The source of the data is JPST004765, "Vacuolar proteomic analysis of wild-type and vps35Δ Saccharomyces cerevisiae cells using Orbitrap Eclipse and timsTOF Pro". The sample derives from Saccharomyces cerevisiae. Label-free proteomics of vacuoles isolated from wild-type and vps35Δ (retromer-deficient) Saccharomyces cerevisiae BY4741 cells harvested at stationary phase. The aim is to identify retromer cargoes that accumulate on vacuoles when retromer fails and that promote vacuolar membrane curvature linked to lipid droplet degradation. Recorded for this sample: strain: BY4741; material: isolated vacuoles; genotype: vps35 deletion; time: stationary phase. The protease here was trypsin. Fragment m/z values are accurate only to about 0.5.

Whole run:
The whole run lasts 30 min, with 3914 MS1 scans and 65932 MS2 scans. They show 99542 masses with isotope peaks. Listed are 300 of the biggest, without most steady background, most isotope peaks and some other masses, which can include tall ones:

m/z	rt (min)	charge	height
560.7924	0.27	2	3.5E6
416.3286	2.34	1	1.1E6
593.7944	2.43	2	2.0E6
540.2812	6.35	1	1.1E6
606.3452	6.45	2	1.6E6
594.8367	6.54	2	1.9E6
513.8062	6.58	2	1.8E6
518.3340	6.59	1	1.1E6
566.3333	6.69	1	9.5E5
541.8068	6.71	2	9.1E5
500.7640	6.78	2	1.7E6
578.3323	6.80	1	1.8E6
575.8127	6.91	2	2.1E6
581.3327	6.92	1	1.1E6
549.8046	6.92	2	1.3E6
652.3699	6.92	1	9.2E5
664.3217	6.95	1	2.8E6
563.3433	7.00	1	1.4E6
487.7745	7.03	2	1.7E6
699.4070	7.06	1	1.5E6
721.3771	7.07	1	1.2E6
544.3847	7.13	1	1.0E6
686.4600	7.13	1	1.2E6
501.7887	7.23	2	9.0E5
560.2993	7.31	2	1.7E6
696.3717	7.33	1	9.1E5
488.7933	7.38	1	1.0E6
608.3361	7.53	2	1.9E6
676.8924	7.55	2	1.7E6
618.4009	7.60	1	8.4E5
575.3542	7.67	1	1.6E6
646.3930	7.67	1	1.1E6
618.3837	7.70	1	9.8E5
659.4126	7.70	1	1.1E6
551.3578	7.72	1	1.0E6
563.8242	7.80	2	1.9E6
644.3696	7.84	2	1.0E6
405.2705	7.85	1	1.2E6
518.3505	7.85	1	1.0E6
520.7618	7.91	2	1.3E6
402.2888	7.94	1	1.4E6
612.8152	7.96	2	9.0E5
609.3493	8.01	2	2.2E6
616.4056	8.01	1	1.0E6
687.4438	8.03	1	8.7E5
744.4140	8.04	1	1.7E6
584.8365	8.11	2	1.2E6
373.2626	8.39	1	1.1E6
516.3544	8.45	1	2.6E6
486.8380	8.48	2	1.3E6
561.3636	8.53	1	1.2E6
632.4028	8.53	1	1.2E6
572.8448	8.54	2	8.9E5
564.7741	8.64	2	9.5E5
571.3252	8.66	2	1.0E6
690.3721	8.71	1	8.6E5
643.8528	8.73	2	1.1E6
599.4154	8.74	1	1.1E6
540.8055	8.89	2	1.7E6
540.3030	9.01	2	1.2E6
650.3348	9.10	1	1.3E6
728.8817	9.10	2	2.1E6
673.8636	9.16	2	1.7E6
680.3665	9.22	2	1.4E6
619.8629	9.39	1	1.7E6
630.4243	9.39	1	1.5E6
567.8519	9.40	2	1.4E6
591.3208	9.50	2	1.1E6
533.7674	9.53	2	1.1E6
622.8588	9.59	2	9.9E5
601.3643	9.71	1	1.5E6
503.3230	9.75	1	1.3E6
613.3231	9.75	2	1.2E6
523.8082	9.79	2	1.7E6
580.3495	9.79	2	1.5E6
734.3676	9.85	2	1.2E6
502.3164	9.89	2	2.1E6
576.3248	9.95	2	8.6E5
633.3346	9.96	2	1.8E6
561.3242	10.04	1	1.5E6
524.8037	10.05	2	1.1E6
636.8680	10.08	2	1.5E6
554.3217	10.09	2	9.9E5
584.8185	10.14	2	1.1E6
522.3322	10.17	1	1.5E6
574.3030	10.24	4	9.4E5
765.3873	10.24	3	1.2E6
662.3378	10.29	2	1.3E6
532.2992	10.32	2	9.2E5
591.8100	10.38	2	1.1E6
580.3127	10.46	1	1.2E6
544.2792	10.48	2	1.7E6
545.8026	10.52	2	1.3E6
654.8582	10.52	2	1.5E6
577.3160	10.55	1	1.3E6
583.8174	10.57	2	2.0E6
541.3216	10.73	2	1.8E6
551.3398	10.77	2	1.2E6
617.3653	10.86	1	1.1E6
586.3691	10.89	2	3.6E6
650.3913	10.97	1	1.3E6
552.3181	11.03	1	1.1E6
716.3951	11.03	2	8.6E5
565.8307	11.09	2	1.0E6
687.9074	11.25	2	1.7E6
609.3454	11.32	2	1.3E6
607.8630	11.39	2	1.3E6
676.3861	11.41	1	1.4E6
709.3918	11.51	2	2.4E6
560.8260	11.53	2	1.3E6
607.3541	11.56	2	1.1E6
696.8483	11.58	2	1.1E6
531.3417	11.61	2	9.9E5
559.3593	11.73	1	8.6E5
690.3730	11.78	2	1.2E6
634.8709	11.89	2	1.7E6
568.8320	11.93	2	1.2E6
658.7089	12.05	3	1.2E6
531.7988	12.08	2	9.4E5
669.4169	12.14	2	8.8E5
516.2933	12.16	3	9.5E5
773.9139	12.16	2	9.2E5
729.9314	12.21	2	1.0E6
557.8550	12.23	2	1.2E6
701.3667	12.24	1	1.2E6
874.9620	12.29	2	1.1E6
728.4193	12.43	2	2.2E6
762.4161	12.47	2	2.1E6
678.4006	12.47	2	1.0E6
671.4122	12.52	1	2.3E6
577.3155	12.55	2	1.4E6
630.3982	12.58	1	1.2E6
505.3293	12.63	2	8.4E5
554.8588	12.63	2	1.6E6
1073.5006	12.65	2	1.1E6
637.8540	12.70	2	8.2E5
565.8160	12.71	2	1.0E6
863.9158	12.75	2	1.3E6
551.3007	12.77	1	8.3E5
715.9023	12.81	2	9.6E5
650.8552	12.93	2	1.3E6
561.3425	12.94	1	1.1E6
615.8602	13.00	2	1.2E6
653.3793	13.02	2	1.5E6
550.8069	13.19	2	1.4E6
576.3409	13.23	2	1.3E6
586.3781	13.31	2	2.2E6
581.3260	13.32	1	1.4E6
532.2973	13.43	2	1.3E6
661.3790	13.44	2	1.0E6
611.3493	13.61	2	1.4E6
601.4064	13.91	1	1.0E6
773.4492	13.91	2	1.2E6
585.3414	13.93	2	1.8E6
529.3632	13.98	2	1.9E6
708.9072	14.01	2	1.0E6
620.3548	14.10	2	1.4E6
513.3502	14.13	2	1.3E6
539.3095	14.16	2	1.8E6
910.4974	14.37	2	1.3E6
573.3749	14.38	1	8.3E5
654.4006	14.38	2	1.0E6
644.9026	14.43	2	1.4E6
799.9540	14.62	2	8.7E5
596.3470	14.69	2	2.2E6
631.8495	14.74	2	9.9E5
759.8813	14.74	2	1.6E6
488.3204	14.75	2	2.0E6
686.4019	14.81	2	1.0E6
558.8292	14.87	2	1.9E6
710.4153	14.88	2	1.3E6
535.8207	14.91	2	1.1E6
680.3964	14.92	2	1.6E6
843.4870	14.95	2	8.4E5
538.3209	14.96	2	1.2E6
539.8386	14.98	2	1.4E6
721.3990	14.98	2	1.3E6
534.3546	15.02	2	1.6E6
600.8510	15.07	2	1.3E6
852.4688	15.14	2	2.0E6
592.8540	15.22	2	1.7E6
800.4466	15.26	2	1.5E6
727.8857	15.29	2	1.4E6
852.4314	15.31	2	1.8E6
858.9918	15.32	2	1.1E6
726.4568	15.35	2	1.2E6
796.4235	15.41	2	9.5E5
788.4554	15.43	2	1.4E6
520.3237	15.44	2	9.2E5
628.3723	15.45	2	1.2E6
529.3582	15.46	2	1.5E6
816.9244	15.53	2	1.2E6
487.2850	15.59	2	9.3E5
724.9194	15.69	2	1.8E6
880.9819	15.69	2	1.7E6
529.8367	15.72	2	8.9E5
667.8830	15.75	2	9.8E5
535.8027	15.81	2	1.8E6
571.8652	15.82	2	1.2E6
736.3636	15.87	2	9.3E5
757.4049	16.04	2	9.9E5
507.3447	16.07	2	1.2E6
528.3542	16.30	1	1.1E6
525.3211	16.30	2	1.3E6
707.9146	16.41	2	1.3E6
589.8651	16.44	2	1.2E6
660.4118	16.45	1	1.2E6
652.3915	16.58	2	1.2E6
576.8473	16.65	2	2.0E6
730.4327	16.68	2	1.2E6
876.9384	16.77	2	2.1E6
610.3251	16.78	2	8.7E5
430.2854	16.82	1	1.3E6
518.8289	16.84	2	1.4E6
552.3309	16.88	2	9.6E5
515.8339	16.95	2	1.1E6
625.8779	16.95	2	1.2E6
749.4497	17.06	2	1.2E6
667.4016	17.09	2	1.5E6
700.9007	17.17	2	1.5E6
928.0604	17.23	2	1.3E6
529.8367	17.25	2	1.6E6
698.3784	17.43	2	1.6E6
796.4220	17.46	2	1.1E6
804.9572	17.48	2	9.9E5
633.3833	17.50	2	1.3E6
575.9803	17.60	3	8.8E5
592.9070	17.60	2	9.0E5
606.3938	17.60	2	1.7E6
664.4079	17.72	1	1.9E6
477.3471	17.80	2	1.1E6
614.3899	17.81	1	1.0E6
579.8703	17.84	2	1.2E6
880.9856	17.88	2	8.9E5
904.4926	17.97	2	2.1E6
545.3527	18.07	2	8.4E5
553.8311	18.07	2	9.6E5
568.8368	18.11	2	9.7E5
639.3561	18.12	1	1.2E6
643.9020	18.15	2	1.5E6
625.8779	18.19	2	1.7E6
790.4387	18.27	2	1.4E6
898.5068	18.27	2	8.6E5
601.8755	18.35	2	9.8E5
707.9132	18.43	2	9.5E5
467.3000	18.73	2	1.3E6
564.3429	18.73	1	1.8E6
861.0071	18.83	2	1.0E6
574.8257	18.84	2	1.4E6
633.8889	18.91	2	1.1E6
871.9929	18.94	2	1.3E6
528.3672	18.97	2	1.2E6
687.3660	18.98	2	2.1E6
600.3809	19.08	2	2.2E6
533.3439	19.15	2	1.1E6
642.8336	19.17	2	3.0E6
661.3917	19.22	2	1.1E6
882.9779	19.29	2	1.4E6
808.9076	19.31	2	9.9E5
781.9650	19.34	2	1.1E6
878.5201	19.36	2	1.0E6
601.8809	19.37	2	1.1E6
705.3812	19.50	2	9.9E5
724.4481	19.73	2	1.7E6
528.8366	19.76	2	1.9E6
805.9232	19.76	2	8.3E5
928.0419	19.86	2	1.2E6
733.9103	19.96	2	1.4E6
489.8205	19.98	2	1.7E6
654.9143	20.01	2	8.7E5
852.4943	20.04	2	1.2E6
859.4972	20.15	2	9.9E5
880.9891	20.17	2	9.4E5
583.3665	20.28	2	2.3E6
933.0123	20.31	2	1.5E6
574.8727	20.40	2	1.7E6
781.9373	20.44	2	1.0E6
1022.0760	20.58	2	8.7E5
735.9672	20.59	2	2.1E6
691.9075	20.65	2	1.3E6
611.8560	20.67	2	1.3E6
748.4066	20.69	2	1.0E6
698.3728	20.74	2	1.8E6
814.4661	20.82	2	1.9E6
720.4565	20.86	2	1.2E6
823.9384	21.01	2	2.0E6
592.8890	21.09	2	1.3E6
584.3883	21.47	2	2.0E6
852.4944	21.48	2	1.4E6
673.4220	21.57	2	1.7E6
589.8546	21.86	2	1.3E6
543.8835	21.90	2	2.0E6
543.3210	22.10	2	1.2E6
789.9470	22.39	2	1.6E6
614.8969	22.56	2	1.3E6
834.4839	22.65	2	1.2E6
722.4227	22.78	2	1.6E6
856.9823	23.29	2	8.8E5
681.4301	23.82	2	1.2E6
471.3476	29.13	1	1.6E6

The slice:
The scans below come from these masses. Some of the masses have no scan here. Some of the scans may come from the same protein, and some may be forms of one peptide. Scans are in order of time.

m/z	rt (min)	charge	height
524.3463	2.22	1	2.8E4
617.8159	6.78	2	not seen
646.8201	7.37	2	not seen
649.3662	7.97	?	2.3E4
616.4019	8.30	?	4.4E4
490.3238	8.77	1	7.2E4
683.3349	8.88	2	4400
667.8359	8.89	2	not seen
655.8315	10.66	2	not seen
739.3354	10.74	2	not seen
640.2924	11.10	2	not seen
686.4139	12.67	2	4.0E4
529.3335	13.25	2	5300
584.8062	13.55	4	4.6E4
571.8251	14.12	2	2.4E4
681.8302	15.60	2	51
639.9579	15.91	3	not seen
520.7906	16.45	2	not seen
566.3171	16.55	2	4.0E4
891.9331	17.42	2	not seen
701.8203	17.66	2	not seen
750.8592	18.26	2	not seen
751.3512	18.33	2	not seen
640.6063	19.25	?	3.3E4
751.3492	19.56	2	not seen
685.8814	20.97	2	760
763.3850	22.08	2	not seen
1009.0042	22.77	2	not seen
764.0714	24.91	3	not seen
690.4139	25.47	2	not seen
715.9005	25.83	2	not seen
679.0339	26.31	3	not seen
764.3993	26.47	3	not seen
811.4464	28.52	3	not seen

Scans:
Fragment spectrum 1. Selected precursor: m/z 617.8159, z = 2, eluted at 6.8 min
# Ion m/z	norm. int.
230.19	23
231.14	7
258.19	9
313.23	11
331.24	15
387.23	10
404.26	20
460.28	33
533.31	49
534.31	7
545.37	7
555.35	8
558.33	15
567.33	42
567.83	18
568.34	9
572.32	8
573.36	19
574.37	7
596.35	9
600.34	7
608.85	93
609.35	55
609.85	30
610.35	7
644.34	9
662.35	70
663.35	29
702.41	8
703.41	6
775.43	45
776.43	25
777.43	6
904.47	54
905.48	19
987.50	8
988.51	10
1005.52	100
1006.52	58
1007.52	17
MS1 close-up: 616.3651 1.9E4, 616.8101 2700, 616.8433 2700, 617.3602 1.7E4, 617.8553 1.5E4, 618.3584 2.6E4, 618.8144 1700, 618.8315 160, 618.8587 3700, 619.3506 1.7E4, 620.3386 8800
Marked peaks:
- y3 +TQR, 404.26
- y4 +E, 533.31
- y5 +E, 662.35
- y6 +L, 775.43
- y7 +E, 904.47
- y8 +T, 1005.52
- y9^2+ +K, 567.33
- b2 +TK, 230.19
- b3 +T, 331.24
- b4 +E, 460.28
- b5 +L, 573.36
- b6 +E, 702.41
- y3-NH3, 387.23
- y5-H2O, 644.34
- y8-H2O, 987.50
- y8-NH3, 988.51
- y9-H2O^2+, 558.33
- b3-H2O, 313.23
- b5-H2O, 555.35
- a5, 545.37
- precursor-H2O^2+, 608.85
- y4 13C, 534.31
- b5 13C, 574.37
- y5 13C, 663.35
- y6 13C, 776.43
- y7 13C, 905.48
- y8 13C, 1006.52
Putative peptide: TKTELEETQR (very high, 99%)
From: Oxysterol-binding protein homolog 4 (KES1, P35844)

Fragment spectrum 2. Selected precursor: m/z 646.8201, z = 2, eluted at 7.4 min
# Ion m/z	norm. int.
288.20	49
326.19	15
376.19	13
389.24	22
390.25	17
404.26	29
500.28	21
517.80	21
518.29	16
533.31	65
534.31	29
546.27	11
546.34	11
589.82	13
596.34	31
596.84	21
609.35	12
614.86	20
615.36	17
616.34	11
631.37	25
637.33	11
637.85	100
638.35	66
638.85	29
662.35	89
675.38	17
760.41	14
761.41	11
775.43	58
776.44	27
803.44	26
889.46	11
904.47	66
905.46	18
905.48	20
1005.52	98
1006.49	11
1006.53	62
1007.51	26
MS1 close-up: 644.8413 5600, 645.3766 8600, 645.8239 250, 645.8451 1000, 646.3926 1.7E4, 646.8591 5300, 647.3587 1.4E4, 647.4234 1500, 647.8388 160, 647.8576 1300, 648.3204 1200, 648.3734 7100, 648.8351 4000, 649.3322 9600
Compared with scan 1, this peptide measures about 58.01 Da heavier. Shared peaks include that scan's y3, y4, y5, y6, y7 and y8. Moved by the same mass: that scan's b2 to 288.20, b3 to 389.24, b4 to 518.29, b5 to 631.37, b6 to 760.41.
Marked peaks:
- y3 +TQR, 404.26
- y4 +E, 533.31
- y5 +E, 662.35
- y6 +L, 775.43
- y7 +E, 904.47
- y8 +T, 1005.52
- y9^2+ +K(cm), 596.34
- b2 +TK(cm), 288.20
- b3 +T, 389.24
- b4 +E, 518.29
- b5 +L, 631.37
- b6 +E, 760.41
- b7 +E, 889.46
- b4-H2O, 500.28
- precursor-H2O^2+, 637.85
- y4 13C, 534.31
- y6 13C, 776.44
- y7 13C, 905.46
- y8 13C, 1006.49
Putative peptide: TK(cm)TELEETQR (moderate, 75%); none of these (very low, 25%)
From: Oxysterol-binding protein homolog 4 (KES1, P35844), if the peptide is right

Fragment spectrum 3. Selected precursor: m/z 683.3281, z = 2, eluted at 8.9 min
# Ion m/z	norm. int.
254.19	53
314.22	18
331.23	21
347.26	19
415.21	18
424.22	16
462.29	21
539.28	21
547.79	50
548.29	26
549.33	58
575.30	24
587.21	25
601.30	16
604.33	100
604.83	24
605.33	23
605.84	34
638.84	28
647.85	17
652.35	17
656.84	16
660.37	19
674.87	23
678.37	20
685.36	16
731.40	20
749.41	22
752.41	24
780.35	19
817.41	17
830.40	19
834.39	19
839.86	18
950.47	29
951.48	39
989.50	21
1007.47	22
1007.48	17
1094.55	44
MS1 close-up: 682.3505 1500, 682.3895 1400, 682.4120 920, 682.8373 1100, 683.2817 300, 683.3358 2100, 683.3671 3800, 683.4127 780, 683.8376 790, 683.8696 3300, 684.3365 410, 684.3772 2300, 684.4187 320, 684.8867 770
Marked peaks:
- y3 +SIK, 347.26
- y4 +D, 462.29
- y5 +S, 549.33
- y6 +E, 678.37
- y7 +A, 749.41
- y9 +SN, 950.47
- y10 +G, 1007.47
- y11 +S, 1094.55
- y11^2+, 547.79
- y12^2+ +L, 604.33
- y13^2+ +S, 647.85
- b9, 817.41
- y7-H2O, 731.40
- y10-H2O, 989.50
- b3-H2O, 254.19
- a4, 331.23
- y6-H2O or a8, 660.37
Putative peptide: ASLSGSNAESDSIK (very high, 99%)
From: Phosphate metabolism protein 7 (PHM7, Q12252)

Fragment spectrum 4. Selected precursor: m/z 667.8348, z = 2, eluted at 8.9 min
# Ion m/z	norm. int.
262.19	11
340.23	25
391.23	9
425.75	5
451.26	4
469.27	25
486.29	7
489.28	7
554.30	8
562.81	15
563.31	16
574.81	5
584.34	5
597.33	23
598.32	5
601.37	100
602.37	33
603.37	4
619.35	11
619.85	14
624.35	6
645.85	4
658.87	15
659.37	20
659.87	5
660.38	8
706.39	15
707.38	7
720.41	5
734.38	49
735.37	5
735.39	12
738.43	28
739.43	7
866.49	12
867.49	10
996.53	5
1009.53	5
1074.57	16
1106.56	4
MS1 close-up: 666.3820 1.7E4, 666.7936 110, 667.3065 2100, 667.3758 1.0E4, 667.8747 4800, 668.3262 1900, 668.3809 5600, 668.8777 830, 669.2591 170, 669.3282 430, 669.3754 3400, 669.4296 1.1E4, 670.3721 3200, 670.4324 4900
Marked peaks:
- y2 +SR, 262.19
- y3 +E, 391.23
- y5 +PL, 601.37
- y6 +H, 738.43
- y7 +Q, 866.49
- y9^2+ +EE, 562.81
- y10^2+ +L, 619.35
- b3 +PLE, 340.23
- b4 +E, 469.27
- b5 +Q, 597.33
- b6 +H, 734.38
- y4-H2O, 486.29
- y5-NH3, 584.34
- y6-H2O, 720.41
- y8-H2O^2+, 489.28
- y9-H2O, 1106.56
- b4-H2O, 451.26
- a6, 706.39
- precursor-H2O^2+, 658.87
- b5 13C, 598.32
- y5 13C, 602.37
- b6 13C, 735.37
- y6 13C, 739.43
Putative peptide: PLEEQHPLESR (moderate, 70%); PIEEQHPLESR (very low, 25%)
The I/L forms fit the peaks equally well.
From: Oxysterol-binding protein homolog 4 (KES1, P35844) (or a close relative)

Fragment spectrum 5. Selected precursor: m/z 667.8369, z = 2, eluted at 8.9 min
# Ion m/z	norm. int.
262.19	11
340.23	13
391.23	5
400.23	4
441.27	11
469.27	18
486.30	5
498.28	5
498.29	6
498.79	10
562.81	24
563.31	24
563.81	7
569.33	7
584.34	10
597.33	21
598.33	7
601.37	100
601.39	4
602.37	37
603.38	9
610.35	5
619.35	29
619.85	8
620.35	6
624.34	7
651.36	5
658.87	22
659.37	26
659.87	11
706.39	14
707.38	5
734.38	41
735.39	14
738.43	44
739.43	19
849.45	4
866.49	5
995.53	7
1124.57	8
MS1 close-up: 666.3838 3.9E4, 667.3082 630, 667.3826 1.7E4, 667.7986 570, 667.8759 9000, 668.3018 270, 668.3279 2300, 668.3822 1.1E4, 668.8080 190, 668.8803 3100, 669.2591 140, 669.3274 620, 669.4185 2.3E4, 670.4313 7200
Marked peaks:
- y2 +SR, 262.19
- y3 +E, 391.23
- y5 +PL, 601.37
- y6 +H, 738.43
- y7 +Q, 866.49
- y8 +E, 995.53
- y8^2+, 498.29
- y9 +E, 1124.57
- y9^2+, 562.81
- y10^2+ +L, 619.35
- b3 +PLE, 340.23
- b4 +E, 469.27
- b5 +Q, 597.33
- b6 +H, 734.38
- y4-H2O, 486.30
- y5-NH3, 584.34
- y7-NH3, 849.45
- y10-H2O^2+, 610.35
- a4, 441.27
- a5, 569.33
- a6, 706.39
- precursor-H2O^2+, 658.87
- b5 13C, 598.33
- b6 13C, 735.39
- y6 13C, 739.43
Putative peptide: PLEEQHPLESR (moderate, 70%); PIEEQHPLESR (very low, 25%)
The I/L forms fit the peaks equally well.
From: Oxysterol-binding protein homolog 4 (KES1, P35844) (or a close relative)

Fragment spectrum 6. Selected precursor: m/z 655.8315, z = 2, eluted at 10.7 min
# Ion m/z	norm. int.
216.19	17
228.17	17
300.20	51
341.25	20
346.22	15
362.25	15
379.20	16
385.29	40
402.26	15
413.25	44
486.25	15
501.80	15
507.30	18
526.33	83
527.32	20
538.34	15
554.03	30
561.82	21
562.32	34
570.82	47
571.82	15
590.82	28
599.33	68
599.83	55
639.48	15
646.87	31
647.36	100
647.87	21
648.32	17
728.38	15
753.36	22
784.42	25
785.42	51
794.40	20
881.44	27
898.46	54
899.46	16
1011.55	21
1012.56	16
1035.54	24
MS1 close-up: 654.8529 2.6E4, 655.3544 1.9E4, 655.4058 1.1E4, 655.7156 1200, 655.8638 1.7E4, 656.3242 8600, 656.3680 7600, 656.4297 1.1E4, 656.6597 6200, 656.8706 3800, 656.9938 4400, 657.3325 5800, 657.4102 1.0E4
Marked peaks:
- y4, 526.33
- y6 +EE, 784.42
- y7 +N, 898.46
- y8 +L, 1011.55
- y9^2+ +E, 570.82
- y10^2+ +G, 599.33
- b3 +IGE, 300.20
- b5 +LN, 527.32
- b7 +EE, 785.42
- b9 +IH, 1035.54
- y9-H2O^2+, 561.82
- a4, 385.29
- y3 or b4, 413.25
- b8-NH3 or y7-NH3, 881.44
- precursor-H2O^2+, 646.87
- y7 13C, 899.46
- y8 13C, 1012.56
Putative peptide: IGELNEEIHEK (very high, 99%)
From: Phosphate metabolism protein 7 (PHM7, Q12252)

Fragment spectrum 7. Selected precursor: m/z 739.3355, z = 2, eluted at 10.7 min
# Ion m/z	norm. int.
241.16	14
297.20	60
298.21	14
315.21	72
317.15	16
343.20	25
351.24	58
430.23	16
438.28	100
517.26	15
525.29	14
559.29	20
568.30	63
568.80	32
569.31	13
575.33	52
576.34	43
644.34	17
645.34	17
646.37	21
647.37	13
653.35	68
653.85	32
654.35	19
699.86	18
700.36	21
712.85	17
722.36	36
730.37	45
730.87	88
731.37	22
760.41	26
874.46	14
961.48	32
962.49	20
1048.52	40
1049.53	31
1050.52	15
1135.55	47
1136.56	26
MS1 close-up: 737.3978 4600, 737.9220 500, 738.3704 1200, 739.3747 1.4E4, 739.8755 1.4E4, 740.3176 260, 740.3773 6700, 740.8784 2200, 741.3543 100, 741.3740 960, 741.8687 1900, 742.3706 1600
Marked peaks:
- y3 +GFK, 351.24
- y4 +S, 438.28
- y5 +H, 575.33
- y6 +A, 646.37
- y7 +N, 760.41
- y8 +N, 874.46
- y9 +S, 961.48
- y10 +S, 1048.52
- y11 +S, 1135.55
- y11^2+, 568.30
- y13^2+ +GL, 653.35
- b4, 343.20
- b5 +S, 430.23
- b6 +S, 517.26
- y11-H2O^2+, 559.29
- y13-H2O^2+, 644.34
- b8-H2O, 700.36
- a4, 315.21
- precursor-H2O^2+, 730.37
- y9 13C, 962.49
- y10 13C, 1049.53
- y11 13C, 1136.56
Putative peptide: GDGLSSSNNAHSGFK (very high, 99%)
From: V-type proton ATPase subunit H (VMA13, P41807)

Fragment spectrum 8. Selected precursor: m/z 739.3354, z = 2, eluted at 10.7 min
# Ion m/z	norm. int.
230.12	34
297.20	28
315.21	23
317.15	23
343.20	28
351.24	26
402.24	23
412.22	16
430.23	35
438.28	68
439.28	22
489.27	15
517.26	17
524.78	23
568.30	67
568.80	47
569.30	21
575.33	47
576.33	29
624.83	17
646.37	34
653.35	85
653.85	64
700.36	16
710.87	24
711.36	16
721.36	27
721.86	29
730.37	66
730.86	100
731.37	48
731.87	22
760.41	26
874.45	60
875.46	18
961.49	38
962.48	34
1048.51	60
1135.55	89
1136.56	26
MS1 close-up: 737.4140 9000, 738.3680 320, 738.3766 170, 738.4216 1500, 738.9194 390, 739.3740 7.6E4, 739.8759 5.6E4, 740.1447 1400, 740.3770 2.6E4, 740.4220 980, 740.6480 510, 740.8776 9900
The same precursor as scan 7 and at about the same time. Shared peaks include that scan's y6, y7, y8, y9, y10, y11, y11^2+ and y13^2+.
Marked peaks:
- y3 +GFK, 351.24
- y4 +S, 438.28
- y5 +H, 575.33
- y6 +A, 646.37
- y7 +N, 760.41
- y8 +N, 874.45
- y9 +S, 961.49
- y10 +S, 1048.51
- y10^2+, 524.78
- y11 +S, 1135.55
- y11^2+, 568.30
- y12^2+ +L, 624.83
- y13^2+ +G, 653.35
- y14^2+ +D, 710.87
- b3 +GDG, 230.12
- b4 +L, 343.20
- b5 +S, 430.23
- b6 +S, 517.26
- b5-H2O, 412.22
- b8-H2O, 700.36
- a4, 315.21
- a5, 402.24
- a6, 489.27
- precursor-H2O^2+, 730.37
- y4 13C, 439.28
- y8 13C, 875.46
- y11 13C, 1136.56
Putative peptide: GDGLSSSNNAHSGFK (very high, 99%)
From: V-type proton ATPase subunit H (VMA13, P41807)

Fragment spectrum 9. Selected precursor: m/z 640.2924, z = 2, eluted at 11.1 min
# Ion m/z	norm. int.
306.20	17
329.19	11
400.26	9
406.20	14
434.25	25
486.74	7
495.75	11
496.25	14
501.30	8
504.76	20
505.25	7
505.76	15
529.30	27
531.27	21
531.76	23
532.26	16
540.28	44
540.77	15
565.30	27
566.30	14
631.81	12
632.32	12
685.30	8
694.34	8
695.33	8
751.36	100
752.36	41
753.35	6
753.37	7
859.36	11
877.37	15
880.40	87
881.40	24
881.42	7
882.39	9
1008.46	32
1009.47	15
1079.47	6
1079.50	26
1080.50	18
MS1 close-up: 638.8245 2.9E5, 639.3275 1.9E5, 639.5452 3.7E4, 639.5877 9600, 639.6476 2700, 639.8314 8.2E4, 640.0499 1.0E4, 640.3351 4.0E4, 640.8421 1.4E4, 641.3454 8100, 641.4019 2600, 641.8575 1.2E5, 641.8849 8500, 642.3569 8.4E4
Marked peaks:
- y2 +MR, 306.20
- y3 +Q, 434.25
- y4 +M, 565.30
- y5 +E, 694.34
- y6 +G, 751.36
- y7 +E, 880.40
- y8 +Q, 1008.46
- y8^2+, 504.76
- y9 +A, 1079.50
- y9^2+, 540.28
- b4, 400.26
- b5 +E, 529.30
- y8-H2O^2+, 495.75
- y9-H2O^2+, 531.27
- a5, 501.30
- y4 13C, 566.30
- y6 13C, 752.36
- y7 13C, 881.40
- y8 13C, 1009.47
- y9 13C, 1080.50
Putative peptide: SIAQEGEMQMR (very high, 99%)
From: Phosphate metabolism protein 7 (PHM7, Q12252)

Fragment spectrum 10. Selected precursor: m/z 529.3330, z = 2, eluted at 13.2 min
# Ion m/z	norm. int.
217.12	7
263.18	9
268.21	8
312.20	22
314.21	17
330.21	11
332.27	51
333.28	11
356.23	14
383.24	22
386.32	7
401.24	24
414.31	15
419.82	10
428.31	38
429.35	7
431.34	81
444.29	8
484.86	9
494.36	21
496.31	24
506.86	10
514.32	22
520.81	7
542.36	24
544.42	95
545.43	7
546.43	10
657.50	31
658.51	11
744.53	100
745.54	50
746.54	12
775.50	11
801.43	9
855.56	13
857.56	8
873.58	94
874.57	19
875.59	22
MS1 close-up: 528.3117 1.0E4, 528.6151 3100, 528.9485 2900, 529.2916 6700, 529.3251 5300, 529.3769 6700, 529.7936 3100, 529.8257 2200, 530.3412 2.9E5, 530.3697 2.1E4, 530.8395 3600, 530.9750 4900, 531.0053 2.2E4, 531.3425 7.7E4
Marked peaks:
- y2 +K(cam)K, 332.27
- y3 +V, 431.34
- y4 +L, 544.42
- y5 +I, 657.50
- y6 +S, 744.53
- y7 +E, 873.58
- b3 +ALE, 314.21
- b4 +S, 401.24
- b5 +I, 514.32
- y3-NH3, 414.31
- y7-H2O, 855.56
- b4-H2O, 383.24
- b5-H2O, 496.31
- y4 13C, 545.43
- y5 13C, 658.51
- y6 13C, 745.54
- y7 13C, 874.57
Putative peptide: ALESILVK(cam)K (moderate, 70%); none of these (very low, 30%)
From: V-type proton ATPase subunit H (VMA13, P41807), if the peptide is right

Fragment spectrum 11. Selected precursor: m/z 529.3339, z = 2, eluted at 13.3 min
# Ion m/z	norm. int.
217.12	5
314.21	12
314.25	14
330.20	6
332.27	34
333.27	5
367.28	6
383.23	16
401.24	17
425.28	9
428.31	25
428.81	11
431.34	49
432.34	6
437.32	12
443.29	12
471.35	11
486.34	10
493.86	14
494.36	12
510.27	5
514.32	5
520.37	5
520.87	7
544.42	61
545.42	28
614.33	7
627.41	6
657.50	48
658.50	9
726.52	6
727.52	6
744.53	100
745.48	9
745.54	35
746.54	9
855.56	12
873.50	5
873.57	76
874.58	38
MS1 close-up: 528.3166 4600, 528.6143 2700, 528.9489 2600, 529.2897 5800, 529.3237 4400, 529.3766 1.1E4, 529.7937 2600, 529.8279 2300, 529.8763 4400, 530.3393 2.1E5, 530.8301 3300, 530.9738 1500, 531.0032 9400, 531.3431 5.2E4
Marked peaks:
- y2 +K(cam)K, 332.27
- y3 +V, 431.34
- y4 +L, 544.42
- y5 +I, 657.50
- y6 +S, 744.53
- y7 +E, 873.57
- y7^2+, 437.32
- y8^2+ +L, 493.86
- b3 +ALE, 314.25
- b4 +S, 401.24
- b5 +I, 514.32
- b6 +L, 627.41
- y6-NH3, 727.52
- y7-H2O, 855.56
- y7-H2O^2+, 428.31
- b4-H2O, 383.23
- a5, 486.34
- precursor-H2O^2+, 520.37
- y3 13C, 432.34
- y4 13C, 545.42
- y5 13C, 658.50
- y6 13C, 745.48
- y7 13C, 874.58
Putative peptide: ALESILVK(cam)K (moderate, 70%); none of these (very low, 30%)
From: V-type proton ATPase subunit H (VMA13, P41807), if the peptide is right

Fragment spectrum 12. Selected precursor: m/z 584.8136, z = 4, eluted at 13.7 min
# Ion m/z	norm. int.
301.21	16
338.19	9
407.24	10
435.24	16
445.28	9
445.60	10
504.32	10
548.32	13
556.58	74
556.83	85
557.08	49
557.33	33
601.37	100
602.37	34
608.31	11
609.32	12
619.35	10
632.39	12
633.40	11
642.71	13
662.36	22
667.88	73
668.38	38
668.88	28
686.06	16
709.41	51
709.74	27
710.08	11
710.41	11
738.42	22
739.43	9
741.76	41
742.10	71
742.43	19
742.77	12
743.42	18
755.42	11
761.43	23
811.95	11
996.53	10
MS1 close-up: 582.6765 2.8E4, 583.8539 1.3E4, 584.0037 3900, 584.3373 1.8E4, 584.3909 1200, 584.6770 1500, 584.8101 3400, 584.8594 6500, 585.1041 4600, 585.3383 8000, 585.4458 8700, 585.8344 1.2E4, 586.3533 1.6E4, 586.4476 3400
Marked peaks:
- y4, 504.32
- y5 +P, 601.37
- y5^2+, 301.21
- y6 +H, 738.42
- y10^2+, 619.35
- y11^2+ +P, 667.88
- y17^3+, 686.06
- y18^3+ +A, 709.41
- y19^3+ +P, 742.10
- b5, 548.32
- b12-H2O^2+, 662.36
- y5 13C, 602.37
- y6 13C, 739.43
Putative peptide: IPAEHLNVKPLEEQHPLESR (very high, 99%)
From: Oxysterol-binding protein homolog 4 (KES1, P35844)

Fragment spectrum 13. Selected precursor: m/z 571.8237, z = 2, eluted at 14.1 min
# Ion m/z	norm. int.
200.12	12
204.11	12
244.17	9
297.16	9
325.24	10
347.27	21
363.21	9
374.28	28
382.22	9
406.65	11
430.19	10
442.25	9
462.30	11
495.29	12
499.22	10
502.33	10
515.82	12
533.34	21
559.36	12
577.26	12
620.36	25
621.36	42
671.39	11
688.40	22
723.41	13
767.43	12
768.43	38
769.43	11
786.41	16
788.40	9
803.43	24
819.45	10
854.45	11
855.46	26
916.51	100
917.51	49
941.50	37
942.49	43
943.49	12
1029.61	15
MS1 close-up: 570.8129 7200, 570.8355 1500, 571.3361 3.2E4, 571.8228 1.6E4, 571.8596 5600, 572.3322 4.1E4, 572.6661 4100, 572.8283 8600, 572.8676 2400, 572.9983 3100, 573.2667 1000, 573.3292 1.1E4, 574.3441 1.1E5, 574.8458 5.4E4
Marked peaks:
- y3 +NIK, 374.28
- y4 +Q, 502.33
- y5 +G, 559.36
- y6 +E, 688.40
- y7 +D, 803.43
- y8 +L, 916.51
- y9 +L, 1029.61
- y6-NH3, 671.39
- y7-NH3, 786.41
- a8, 855.46
- y8 13C, 917.51
Putative peptide: ILLDEGQNIK (very high, 99%)
From: ATP-dependent helicase ULS1 (ULS1, Q08562)

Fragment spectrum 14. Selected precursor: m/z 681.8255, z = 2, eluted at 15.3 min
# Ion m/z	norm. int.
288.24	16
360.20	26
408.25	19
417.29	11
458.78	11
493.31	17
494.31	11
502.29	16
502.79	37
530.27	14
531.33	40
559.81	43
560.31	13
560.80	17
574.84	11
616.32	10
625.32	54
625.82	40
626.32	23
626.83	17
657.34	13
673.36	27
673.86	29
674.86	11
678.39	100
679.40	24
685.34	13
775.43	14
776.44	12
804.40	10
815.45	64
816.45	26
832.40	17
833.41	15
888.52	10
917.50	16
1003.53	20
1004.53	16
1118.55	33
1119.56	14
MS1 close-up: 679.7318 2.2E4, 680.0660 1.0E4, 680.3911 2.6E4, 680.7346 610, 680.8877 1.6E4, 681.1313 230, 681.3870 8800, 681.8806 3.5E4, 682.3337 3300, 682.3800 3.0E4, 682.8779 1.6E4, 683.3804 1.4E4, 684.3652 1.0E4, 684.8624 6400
Marked peaks:
- y2 +IR, 288.24
- y3 +E, 417.29
- y4 +N, 531.33
- y5 +F, 678.39
- y6 +H, 815.45
- y6^2+, 408.25
- y7^2+ +T, 458.78
- y8 +S, 1003.53
- y8^2+, 502.29
- y9 +D, 1118.55
- y9^2+, 559.81
- y10^2+ +M, 625.32
- b3 +LMD, 360.20
- b6 +STH, 685.34
- b7 +F, 832.40
- b5-H2O, 530.27
- a6, 657.34
- a7, 804.40
- y5 13C, 679.40
- y6 13C, 816.45
- y8 13C, 1004.53
- y9 13C, 1119.56
Putative peptide: LMDSTHFNEIR (very high, 99%)
From: V-type proton ATPase subunit H (VMA13, P41807)

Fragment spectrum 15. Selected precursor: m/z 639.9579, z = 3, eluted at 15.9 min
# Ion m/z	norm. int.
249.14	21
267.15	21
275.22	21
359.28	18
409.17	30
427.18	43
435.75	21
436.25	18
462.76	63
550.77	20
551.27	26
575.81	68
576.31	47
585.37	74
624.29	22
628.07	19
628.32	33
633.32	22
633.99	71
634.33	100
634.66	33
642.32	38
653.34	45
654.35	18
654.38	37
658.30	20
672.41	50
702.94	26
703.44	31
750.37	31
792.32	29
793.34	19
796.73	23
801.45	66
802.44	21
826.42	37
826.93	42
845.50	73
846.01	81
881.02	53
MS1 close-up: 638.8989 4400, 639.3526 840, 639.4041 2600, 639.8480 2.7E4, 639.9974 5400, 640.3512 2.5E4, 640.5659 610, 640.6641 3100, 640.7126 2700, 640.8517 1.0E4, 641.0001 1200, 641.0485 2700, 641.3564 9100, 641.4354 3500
Marked peaks:
- y3 +LAR, 359.28
- y5 +PE, 585.37
- y6 +S, 672.41
- y7 +E, 801.45
- y10^2+ +PE(al)V, 575.81
- y11^2+ +D, 633.32
- y14^2+ +C(cam)LI, 826.42
- b2 +EH, 267.15
- b3 +C(cam), 427.18
- b5 +LI, 653.34
- b2-H2O, 249.14
- b3-H2O, 409.17
- b6-H2O, 750.37
- b11-H2O^2+, 658.30
- precursor-H2O^3+, 634.33
- y7 13C, 802.44
Putative peptide: EHC(cam)LIDPEVESPELAR with an aluminium ion in place of three protons (+23.958 Da); the site is not settled (high, 90%)
From: Oxysterol-binding protein homolog 4 (KES1, P35844)

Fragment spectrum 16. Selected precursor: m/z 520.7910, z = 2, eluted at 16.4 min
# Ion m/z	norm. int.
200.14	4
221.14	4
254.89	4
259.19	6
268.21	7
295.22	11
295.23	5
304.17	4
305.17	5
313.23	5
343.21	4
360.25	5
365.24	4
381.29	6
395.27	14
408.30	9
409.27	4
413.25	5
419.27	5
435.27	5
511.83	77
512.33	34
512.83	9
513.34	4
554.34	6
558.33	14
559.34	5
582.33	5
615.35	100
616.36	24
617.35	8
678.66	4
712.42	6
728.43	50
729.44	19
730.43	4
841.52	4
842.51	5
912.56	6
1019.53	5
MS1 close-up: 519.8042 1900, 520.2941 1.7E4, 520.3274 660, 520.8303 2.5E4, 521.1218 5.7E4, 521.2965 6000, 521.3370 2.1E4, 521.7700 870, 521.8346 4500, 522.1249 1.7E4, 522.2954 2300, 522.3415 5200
Marked peaks:
- y3 +TFK, 395.27
- y4 +Y, 558.33
- y5 +G, 615.35
- y6 +I, 728.43
- y7 +I, 841.52
- y8 +A, 912.56
- b2 +QA, 200.14
- b3 +I, 313.23
- b3-H2O, 295.22
- b4-H2O, 408.30
- precursor-H2O^2+, 511.83
- y4 13C, 559.34
- y5 13C, 616.36
Putative peptide: QAIIGYTFK (very high, 99%)
From: V-type proton ATPase subunit H (VMA13, P41807)

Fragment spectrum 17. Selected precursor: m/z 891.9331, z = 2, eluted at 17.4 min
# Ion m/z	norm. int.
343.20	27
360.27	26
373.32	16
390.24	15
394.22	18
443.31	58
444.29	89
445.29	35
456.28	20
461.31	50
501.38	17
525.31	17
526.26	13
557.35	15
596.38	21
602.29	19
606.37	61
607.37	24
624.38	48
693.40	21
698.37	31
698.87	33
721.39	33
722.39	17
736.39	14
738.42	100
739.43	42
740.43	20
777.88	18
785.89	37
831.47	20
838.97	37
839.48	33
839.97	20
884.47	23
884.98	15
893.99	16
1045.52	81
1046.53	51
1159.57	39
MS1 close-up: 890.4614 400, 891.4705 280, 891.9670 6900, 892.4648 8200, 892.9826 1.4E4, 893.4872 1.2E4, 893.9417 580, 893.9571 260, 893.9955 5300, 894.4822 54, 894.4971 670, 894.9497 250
Marked peaks:
- y4, 444.29
- y6 +YE, 736.39
- y9 +PPD, 1045.52
- y10 +N, 1159.57
- y13^2+ +FTY, 785.89
- b3 +VIF, 360.27
- b4 +T, 461.31
- b5 +Y, 624.38
- b6 +N, 738.42
- b3-NH3, 343.20
- b4-H2O, 443.31
- b5-H2O, 606.37
- b6-NH3, 721.39
- a5, 596.38
- y4 13C, 445.29
- b5-H2O 13C, 607.37
- b6-NH3 13C, 722.39
- b6 13C, 739.43
- y9 13C, 1046.53
Putative peptide: VIFTYNPPDYEPEAK (very high, 99%)
From: Phosphate metabolism protein 7 (PHM7, Q12252)

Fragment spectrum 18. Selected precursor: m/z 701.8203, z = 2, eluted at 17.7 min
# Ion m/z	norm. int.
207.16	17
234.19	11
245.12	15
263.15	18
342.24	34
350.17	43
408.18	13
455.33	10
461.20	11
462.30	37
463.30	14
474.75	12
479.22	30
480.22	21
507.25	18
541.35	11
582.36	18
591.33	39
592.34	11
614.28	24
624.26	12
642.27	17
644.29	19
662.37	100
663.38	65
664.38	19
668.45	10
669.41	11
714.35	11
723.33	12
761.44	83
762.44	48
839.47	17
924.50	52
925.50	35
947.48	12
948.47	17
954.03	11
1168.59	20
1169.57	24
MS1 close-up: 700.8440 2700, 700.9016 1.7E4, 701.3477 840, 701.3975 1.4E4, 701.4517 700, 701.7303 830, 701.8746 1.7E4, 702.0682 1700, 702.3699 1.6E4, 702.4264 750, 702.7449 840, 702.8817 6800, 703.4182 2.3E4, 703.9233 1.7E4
Marked peaks:
- y2 +SK, 234.19
- y4 +LD, 462.30
- y5 +E, 591.33
- y6 +A, 662.37
- y7 +V, 761.44
- y8 +Y, 924.50
- y10 +DE, 1168.59
- b3 +SFD, 350.17
- b4 +E, 479.22
- b5 +Y, 642.27
- b10, 1169.57
- y6-H2O, 644.29
- b4-H2O, 461.20
- b5-H2O, 624.26
- b6-H2O, 723.33
- a2, 207.16
- a5, 614.28
- y4 13C, 463.30
- y5 13C, 592.34
- y7 13C, 762.44
- y8 13C, 925.50
Putative peptide: SFDEYVAELDSK (very high, 99%)
From: V-type proton ATPase subunit H (VMA13, P41807)

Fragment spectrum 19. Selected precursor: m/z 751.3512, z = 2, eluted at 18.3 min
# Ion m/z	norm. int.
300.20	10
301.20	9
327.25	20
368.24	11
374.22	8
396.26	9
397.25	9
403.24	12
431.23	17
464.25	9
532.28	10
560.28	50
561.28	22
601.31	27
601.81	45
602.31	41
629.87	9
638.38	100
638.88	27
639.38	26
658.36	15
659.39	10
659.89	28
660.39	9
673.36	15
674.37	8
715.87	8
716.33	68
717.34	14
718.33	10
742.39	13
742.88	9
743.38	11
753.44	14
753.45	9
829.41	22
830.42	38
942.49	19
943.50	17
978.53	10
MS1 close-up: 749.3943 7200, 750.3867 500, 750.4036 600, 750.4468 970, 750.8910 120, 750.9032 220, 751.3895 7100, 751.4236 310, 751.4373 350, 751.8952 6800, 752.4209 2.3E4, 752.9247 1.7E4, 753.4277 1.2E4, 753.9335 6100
Marked peaks:
- y4, 464.25
- y5 +H, 601.31
- y6 +N(deam), 716.33
- y7 +L, 829.41
- y8 +L, 942.49
- y10^2+ +ME, 601.81
- y11^2+ +I, 658.36
- y12^2+ +D, 715.87
- b3 +ADI, 300.20
- b4 +M, 431.23
- b5 +E, 560.28
- b6 +L, 673.36
- a4, 403.24
- a5, 532.28
- precursor-H2O^2+, 742.39
- b5 13C, 561.28
- b6 13C, 674.37
- y6 13C, 717.34
Putative peptide: ADIMELLN(deam)HSDSR (high, 95%)
From: V-type proton ATPase subunit H (VMA13, P41807)

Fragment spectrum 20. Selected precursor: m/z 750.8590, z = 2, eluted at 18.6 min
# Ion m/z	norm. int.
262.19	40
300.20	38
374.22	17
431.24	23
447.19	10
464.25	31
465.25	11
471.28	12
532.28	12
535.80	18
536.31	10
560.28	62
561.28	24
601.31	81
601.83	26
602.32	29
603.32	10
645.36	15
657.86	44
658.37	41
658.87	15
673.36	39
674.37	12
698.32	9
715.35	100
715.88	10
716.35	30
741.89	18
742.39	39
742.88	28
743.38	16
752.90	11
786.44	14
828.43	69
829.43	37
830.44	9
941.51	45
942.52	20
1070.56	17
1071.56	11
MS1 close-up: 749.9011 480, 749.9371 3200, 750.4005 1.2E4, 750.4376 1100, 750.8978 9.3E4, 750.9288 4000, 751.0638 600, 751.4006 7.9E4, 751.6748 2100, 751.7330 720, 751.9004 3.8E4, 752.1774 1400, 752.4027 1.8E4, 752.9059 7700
Against scan 19, the neutral mass is about 0.98 Da lighter. The peaks in common include scan 19's b3, b4, b5, b6, y4, y5 and y11^2+.
Marked peaks:
- y2 +SR, 262.19
- y4 +SD, 464.25
- y5 +H, 601.31
- y6 +N, 715.35
- y7 +L, 828.43
- y8 +L, 941.51
- y8^2+, 471.28
- y9 +E, 1070.56
- y9^2+, 535.80
- y11^2+ +IM, 657.86
- b3 +ADI, 300.20
- b4 +M, 431.24
- b5 +E, 560.28
- b6 +L, 673.36
- b7 +L, 786.44
- y4-NH3, 447.19
- y6-NH3, 698.32
- a5, 532.28
- a6, 645.36
- precursor-H2O^2+, 741.89
- y4 13C, 465.25
- b5 13C, 561.28
- b6 13C, 674.37
- y7 13C, 829.43
- y8 13C, 942.52
- y9 13C, 1071.56
Putative peptide: ADIMELLNHSDSR (very high, 99%)
From: V-type proton ATPase subunit H (VMA13, P41807)

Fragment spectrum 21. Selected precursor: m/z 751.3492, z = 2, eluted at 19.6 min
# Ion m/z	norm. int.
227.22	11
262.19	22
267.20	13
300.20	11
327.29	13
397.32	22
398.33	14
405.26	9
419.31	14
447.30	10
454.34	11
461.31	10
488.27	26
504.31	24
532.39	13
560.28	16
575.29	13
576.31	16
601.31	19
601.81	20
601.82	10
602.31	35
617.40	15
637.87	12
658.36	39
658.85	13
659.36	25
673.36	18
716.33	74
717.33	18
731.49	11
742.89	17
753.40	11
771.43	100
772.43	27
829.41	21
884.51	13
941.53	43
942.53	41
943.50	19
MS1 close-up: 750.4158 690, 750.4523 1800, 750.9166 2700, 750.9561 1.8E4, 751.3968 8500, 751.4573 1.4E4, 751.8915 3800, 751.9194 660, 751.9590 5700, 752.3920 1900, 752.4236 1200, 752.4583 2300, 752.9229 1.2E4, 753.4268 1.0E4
The same precursor as scan 19. Shared peaks include that scan's b5, b6, y5, y6, y7, y8, y10^2+ and y11^2+.
Marked peaks:
- y2 +SR, 262.19
- y5 +HSD, 601.31
- y6 +N(deam), 716.33
- y7 +L, 829.41
- y8 +L, 942.53
- y10^2+ +ME, 601.81
- y11^2+ +I, 658.36
- b3 +ADI, 300.20
- b5 +ME, 560.28
- b6 +L, 673.36
- b8-NH3, 884.51
- y6 13C, 717.33
- y8 13C, 943.50
Putative peptide: ADIMELLN(deam)HSDSR (high, 90%)
From: V-type proton ATPase subunit H (VMA13, P41807)

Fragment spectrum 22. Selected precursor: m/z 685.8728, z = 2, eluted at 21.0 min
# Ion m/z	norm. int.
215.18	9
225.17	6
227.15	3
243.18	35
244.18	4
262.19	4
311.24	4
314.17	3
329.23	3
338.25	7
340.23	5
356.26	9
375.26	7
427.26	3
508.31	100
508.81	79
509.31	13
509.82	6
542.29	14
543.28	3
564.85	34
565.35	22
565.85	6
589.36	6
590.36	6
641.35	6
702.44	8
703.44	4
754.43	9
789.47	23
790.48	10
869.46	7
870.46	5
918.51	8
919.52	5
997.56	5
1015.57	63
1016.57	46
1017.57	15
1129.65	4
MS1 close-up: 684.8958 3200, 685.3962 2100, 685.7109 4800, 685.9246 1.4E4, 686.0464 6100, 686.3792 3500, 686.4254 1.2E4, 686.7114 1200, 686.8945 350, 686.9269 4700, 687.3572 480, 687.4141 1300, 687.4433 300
Marked peaks:
- y2 +DK, 262.19
- y3 +L, 375.26
- y5 +DV, 589.36
- y6 +I, 702.44
- y7 +S, 789.47
- y8 +E, 918.51
- y9 +P, 1015.57
- y9^2+, 508.31
- y10^2+ +L, 564.85
- b2 +EL, 243.18
- b3 +L, 356.26
- y9-H2O, 997.56
- b2-H2O, 225.17
- b3-H2O, 338.25
- a2, 215.18
- a6, 641.35
- a7, 754.43
- a8, 869.46
- y6 13C, 703.44
- y7 13C, 790.48
- y8 13C, 919.52
- y9 13C, 1016.57
Putative peptide: ELLPESIDVLDK (very high, 99%)
From: V-type proton ATPase subunit H (VMA13, P41807)

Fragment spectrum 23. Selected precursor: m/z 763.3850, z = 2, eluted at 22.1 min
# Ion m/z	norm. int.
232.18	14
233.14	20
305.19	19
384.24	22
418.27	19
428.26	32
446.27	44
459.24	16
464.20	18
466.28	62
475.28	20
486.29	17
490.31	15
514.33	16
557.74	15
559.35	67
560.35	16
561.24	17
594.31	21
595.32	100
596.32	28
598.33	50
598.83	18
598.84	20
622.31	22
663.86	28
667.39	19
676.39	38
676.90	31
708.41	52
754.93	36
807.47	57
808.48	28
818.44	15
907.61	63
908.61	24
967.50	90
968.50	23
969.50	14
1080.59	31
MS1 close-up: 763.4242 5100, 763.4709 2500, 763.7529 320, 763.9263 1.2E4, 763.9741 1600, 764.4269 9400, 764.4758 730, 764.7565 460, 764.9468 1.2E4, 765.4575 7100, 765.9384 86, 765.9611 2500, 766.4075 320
Marked peaks:
- y2 +GR, 232.18
- y4 +FS, 466.28
- y5 +E, 595.32
- y6 +I, 708.41
- y7 +V, 807.47
- y8 +C(cam), 967.50
- y9 +L, 1080.59
- y12^2+ +TGL, 676.39
- b5, 446.27
- b6 +L, 559.35
- b8 +C(cam)V, 818.44
- y8-H2O^2+, 475.28
- y12-H2O^2+, 667.39
- b5-H2O, 428.26
- a4, 305.19
- a5, 418.27
- b6 13C, 560.35
- y5 13C, 596.32
- y7 13C, 808.48
- y8 13C, 968.50
Putative peptide: SSTGLLC(cam)VIEFSGR (very high, 99%)
From: Oxysterol-binding protein homolog 4 (KES1, P35844)

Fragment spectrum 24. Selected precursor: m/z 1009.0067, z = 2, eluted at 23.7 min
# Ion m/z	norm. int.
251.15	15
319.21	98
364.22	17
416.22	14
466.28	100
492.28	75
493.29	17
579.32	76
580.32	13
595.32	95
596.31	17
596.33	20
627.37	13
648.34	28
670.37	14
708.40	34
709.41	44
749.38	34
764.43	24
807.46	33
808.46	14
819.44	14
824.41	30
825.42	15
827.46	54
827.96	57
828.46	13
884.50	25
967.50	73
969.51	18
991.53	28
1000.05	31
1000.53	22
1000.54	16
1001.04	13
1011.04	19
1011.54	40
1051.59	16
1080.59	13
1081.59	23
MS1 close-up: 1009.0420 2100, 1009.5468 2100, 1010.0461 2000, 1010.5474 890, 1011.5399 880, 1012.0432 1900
Relative to scan 23, the neutral mass is about 491.24 Da heavier. Recurring here: that scan's y4, y5, y6, y7, y8 and y9.
Marked peaks:
- y3 +SGR, 319.21
- y4 +F, 466.28
- y5 +E, 595.32
- y6 +I, 708.40
- y7 +V, 807.46
- y8 +C(cam), 967.50
- y9 +L, 1080.59
- y15^2+, 827.46
- b2 +SY, 251.15
- b3 +I, 364.22
- b4 +Q, 492.28
- b5 +S, 579.32
- b8 +STG, 824.41
- b6-H2O, 648.34
- b7-H2O, 749.38
- precursor-H2O^2+, 1000.05
- b4 13C, 493.29
- b5 13C, 580.32
- y5 13C, 596.31
- y7 13C, 808.46
- b8 13C, 825.42
Putative peptide: SYIQSSTGLLC(cam)VIEFSGR (very high, 99%)
From: Oxysterol-binding protein homolog 4 (KES1, P35844)

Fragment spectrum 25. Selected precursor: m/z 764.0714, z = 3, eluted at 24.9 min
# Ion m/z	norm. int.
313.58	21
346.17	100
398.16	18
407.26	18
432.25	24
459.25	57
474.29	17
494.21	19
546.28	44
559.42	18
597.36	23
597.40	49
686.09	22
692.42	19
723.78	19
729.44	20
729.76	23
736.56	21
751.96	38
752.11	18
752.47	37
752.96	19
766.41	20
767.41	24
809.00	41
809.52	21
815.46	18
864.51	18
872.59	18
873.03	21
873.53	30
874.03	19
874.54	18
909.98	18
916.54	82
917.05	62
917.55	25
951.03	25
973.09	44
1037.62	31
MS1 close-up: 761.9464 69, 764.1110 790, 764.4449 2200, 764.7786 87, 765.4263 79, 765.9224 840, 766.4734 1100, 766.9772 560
Marked peaks:
- y5, 559.42
- y8 +ALE, 872.59
- y14^2+, 751.96
- y16^2+ +EI, 873.03
- y17^2+ +S, 916.54
- y18^2+ +L, 973.09
- y19^2+ +E, 1037.62
- y19^3+, 692.42
- b3 +SEE, 346.17
- b4 +L, 459.25
- b5 +S, 546.28
- b17^2+, 909.98
- b14-H2O^2+, 736.56
Putative peptide: SEELSEIDASTAK(cam)ALESILVK (very low, 35%); none of these (moderate, 65%)
From: V-type proton ATPase subunit H (VMA13, P41807), if the peptide is right

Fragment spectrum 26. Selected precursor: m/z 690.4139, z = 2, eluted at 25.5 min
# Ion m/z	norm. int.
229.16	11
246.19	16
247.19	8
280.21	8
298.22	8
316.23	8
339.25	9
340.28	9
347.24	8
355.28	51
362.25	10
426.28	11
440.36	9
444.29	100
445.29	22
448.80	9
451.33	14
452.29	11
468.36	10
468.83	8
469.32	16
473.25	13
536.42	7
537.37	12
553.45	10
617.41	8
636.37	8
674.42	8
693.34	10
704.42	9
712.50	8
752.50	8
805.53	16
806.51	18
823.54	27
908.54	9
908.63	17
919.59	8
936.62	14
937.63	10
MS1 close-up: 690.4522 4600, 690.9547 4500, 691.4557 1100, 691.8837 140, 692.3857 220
Marked peaks:
- y2 +VQ, 246.19
- y3 +T, 347.24
- y4 +P, 444.29
- b3 +QLL, 355.28
- b4 +L, 468.36
- b7 +LGN, 752.50
- b8 +A, 823.54
- b9 +L, 936.62
- y2-NH3, 229.16
- y4-H2O, 426.28
- b4-NH3, 451.33
- b8-H2O, 805.53
- b8-NH3, 806.51
- b9-NH3, 919.59
- a4, 440.36
- a5, 553.45
- a9, 908.63
- y4 13C, 445.29
- b9 13C, 937.63
Putative peptide: QLLLLGNALPTVQ (very high, 99%)
From: V-type proton ATPase subunit H (VMA13, P41807)

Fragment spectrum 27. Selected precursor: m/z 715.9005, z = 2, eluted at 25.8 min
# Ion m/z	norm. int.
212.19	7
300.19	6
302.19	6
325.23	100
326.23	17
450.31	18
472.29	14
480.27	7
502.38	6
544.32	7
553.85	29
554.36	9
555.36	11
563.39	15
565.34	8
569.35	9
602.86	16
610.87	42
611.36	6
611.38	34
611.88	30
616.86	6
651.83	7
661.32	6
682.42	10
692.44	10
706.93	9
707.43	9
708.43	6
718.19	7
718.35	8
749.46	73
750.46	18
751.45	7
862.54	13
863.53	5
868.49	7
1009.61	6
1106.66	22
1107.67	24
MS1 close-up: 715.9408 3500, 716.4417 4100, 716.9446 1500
Marked peaks:
- y4, 450.31
- y5 +L, 563.39
- y6 +E, 692.44
- y7 +G, 749.46
- y8 +L, 862.54
- y9 +F, 1009.61
- y10 +P, 1106.66
- y10^2+, 553.85
- y11^2+ +N, 610.87
- b3 +PLN, 325.23
- b5 +PF, 569.35
- b6 +L, 682.42
- b8 +GE, 868.49
- precursor-H2O^2+, 706.93
- y7 13C, 750.46
- y8 13C, 863.53
Putative peptide: PLNPFLGELFVGK (high, 90%)
From: Oxysterol-binding protein homolog 4 (KES1, P35844)

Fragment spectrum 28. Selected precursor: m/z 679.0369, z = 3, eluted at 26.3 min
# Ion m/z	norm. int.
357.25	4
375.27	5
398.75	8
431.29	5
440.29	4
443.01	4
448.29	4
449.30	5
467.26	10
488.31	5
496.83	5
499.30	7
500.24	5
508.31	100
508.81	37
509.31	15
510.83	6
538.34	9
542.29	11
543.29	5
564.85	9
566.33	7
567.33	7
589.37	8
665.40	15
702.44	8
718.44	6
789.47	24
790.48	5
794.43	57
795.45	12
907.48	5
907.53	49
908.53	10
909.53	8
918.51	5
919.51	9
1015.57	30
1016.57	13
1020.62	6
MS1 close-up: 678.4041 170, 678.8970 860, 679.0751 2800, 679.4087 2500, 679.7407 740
Against scan 22, the neutral mass is about 664.36 Da heavier. Shared peaks include that scan's y3, y5, y6, y7, y8, y9, y9^2+ and y10^2+. Shifted by that mass: scan 22's b2 to 907.53 (b8 here), b3 to 1020.62 (b9 here).
Marked peaks:
- y3 +LDK, 375.27
- y5 +DV, 589.37
- y6 +I, 702.44
- y7 +S, 789.47
- y8 +E, 918.51
- y9 +P, 1015.57
- y9^2+, 508.31
- y10^2+ +L, 564.85
- b4, 467.26
- b5 +V, 566.33
- b6 +V, 665.40
- b7 +E, 794.43
- b8 +L, 907.53
- b9 +L, 1020.62
- b9^2+, 510.83
- y3-H2O, 357.25
- y9-H2O^2+, 499.30
- b4-H2O, 449.30
- a5, 538.34
- y7 13C, 790.48
- b7 13C, 795.45
- b8 13C, 908.53
- y9 13C, 1016.57
Putative peptide: DITHVVELLPESIDVLDK (very high, 99%)
From: V-type proton ATPase subunit H (VMA13, P41807)

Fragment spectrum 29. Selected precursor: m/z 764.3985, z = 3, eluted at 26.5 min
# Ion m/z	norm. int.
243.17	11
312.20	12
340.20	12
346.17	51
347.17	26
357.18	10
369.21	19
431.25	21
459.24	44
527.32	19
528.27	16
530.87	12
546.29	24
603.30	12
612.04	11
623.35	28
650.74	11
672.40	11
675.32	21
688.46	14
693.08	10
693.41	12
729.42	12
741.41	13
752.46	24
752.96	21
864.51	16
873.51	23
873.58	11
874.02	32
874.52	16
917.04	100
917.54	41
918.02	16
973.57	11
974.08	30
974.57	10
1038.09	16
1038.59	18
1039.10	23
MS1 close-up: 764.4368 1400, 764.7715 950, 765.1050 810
Marked peaks:
- y6, 688.46
- y14^2+, 752.46
- y16^2+ +EI, 873.51
- y17^2+ +S, 917.04
- y17^3+, 612.04
- y18^2+ +L, 973.57
- y19^2+ +E, 1038.09
- b3 +SEE, 346.17
- b4 +L, 459.24
- b5 +S, 546.29
- b6 +E, 675.32
- y16-H2O^2+, 864.51
- a4, 431.25
Putative peptide: SEELSEIDASTAK(cm)ALESILVK (very low, 35%); none of these (moderate, 65%)
From: V-type proton ATPase subunit H (VMA13, P41807), if the peptide is right

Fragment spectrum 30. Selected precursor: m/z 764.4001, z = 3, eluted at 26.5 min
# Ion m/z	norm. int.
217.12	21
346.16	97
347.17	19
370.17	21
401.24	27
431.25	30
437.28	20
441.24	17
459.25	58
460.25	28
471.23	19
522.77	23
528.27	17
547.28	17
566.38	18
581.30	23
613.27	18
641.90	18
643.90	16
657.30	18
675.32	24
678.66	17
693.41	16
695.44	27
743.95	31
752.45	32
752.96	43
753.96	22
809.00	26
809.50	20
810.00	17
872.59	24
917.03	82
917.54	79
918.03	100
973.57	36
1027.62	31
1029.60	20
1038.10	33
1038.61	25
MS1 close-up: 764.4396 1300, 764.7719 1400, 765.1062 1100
Marked peaks:
- y7^2+, 401.24
- y8 +A, 872.59
- y14^2+, 752.45
- y15^2+ +I, 809.00
- y17^2+ +SE, 917.03
- y18^2+ +L, 973.57
- y19^2+ +E, 1038.10
- b2 +SE, 217.12
- b3 +E, 346.16
- b4 +L, 459.25
- b6 +SE, 675.32
- b4-H2O, 441.24
- b5-H2O, 528.27
- b6-H2O, 657.30
- a4, 431.25
Putative peptide: SEELSEIDASTAK(cm)ALESILVK (very low, 35%); none of these (moderate, 65%)
From: V-type proton ATPase subunit H (VMA13, P41807), if the peptide is right

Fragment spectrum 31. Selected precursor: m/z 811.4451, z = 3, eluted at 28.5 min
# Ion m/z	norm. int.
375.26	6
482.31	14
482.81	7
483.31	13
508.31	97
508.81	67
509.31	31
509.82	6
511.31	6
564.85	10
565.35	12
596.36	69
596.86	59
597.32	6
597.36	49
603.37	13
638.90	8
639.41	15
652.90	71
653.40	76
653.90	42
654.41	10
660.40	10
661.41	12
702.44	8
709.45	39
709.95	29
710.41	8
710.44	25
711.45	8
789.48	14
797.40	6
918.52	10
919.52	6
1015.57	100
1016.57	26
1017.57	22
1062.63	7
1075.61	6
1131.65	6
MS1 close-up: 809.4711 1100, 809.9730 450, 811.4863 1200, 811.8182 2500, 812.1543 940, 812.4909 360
Against scan 28, the neutral mass is about 397.22 Da heavier. Shared peaks include that scan's y3, y6, y7, y8, y9, y9^2+ and y10^2+. Moved by the same mass, divided by the ion's charge: scan 28's b6 to 1062.63 (b10 here), b9^2+ to 709.45 (b13^2+ here).
Marked peaks:
- y3 +LDK, 375.26
- y6 +IDV, 702.44
- y7 +S, 789.48
- y8 +E, 918.52
- y9 +P, 1015.57
- y9^2+, 508.31
- y10^2+ +L, 564.85
- y16^3+, 603.37
- y20^2+, 1131.65
- b9^2+, 482.31
- b10 +V, 1062.63
- b11^2+ +E, 596.36
- b12^2+ +L, 652.90
- b13^2+ +L, 709.45
- y8 13C, 919.52
- y9 13C, 1016.57
Putative peptide: VALNDITHVVELLPESIDVLDK (very high, 99%)
From: V-type proton ATPase subunit H (VMA13, P41807)

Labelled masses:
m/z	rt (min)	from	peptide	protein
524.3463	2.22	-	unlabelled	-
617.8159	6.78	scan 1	TKTELEETQR	KES1
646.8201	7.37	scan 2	TK(cm)TELEETQR (uncertain)	KES1, if the peptide is right
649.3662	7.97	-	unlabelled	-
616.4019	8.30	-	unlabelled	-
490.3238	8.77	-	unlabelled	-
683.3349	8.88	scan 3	ASLSGSNAESDSIK	PHM7
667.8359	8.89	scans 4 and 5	PLEEQHPLESR (I or L uncertain)	KES1 (or a close relative)
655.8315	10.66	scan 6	IGELNEEIHEK	PHM7
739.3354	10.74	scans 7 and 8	GDGLSSSNNAHSGFK	VMA13
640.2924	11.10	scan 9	SIAQEGEMQMR	PHM7
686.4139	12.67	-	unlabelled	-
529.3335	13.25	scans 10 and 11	ALESILVK(cam)K (uncertain)	VMA13, if the peptide is right
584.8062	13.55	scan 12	IPAEHLNVKPLEEQHPLESR	KES1
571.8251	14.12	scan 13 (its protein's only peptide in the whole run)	ILLDEGQNIK	ULS1 (rests on one peptide)
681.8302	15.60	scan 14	LMDSTHFNEIR	VMA13
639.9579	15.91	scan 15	EHC(cam)LIDPEVESPELAR with an aluminium ion in place of three protons (+23.958 Da); the site is not settled	KES1
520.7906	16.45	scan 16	QAIIGYTFK	VMA13
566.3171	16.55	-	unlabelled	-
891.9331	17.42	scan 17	VIFTYNPPDYEPEAK	PHM7
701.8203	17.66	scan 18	SFDEYVAELDSK	VMA13
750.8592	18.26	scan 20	ADIMELLNHSDSR	VMA13
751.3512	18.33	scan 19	ADIMELLN(deam)HSDSR	VMA13
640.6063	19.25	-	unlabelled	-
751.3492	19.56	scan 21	ADIMELLN(deam)HSDSR	VMA13
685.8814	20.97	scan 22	ELLPESIDVLDK	VMA13
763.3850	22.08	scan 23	SSTGLLC(cam)VIEFSGR	KES1
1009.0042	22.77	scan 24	SYIQSSTGLLC(cam)VIEFSGR	KES1
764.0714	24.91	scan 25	SEELSEIDASTAK(cam)ALESILVK (only a guess)	VMA13, if the peptide is right
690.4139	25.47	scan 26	QLLLLGNALPTVQ	VMA13
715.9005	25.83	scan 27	PLNPFLGELFVGK	KES1
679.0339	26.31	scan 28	DITHVVELLPESIDVLDK	VMA13
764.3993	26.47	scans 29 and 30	SEELSEIDASTAK(cm)ALESILVK (only a guess)	VMA13, if the peptide is right
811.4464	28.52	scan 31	VALNDITHVVELLPESIDVLDK	VMA13

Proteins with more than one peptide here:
- Scans 1, 4, 5, 12, 15, 23, 24 and 27: 7 peptides of Oxysterol-binding protein homolog 4 (KES1, P35844). These scans cover residues 66-81, 110-122, 219-236, 295-314 and 335-344 of its 434 residues. 1 of the peptides could also come from a close relative. Scan 2 may belong here too.
- Scans 3, 6, 9 and 17: 4 peptides of Phosphate metabolism protein 7 (PHM7, Q12252). These scans cover residues 194-204, 307-317, 776-789 and 976-990 of its 991 residues.
- Scans 7, 8, 14, 16, 18, 19, 20, 21, 22, 26, 28 and 31: 9 peptides of V-type proton ATPase subunit H (VMA13, P41807). These scans cover residues 7-17, 57-71, 311-323, 355-366, 422-443, 448-460 and 470-478 of its 478 residues. Scans 10, 11, 25, 29 and 30 may belong here too.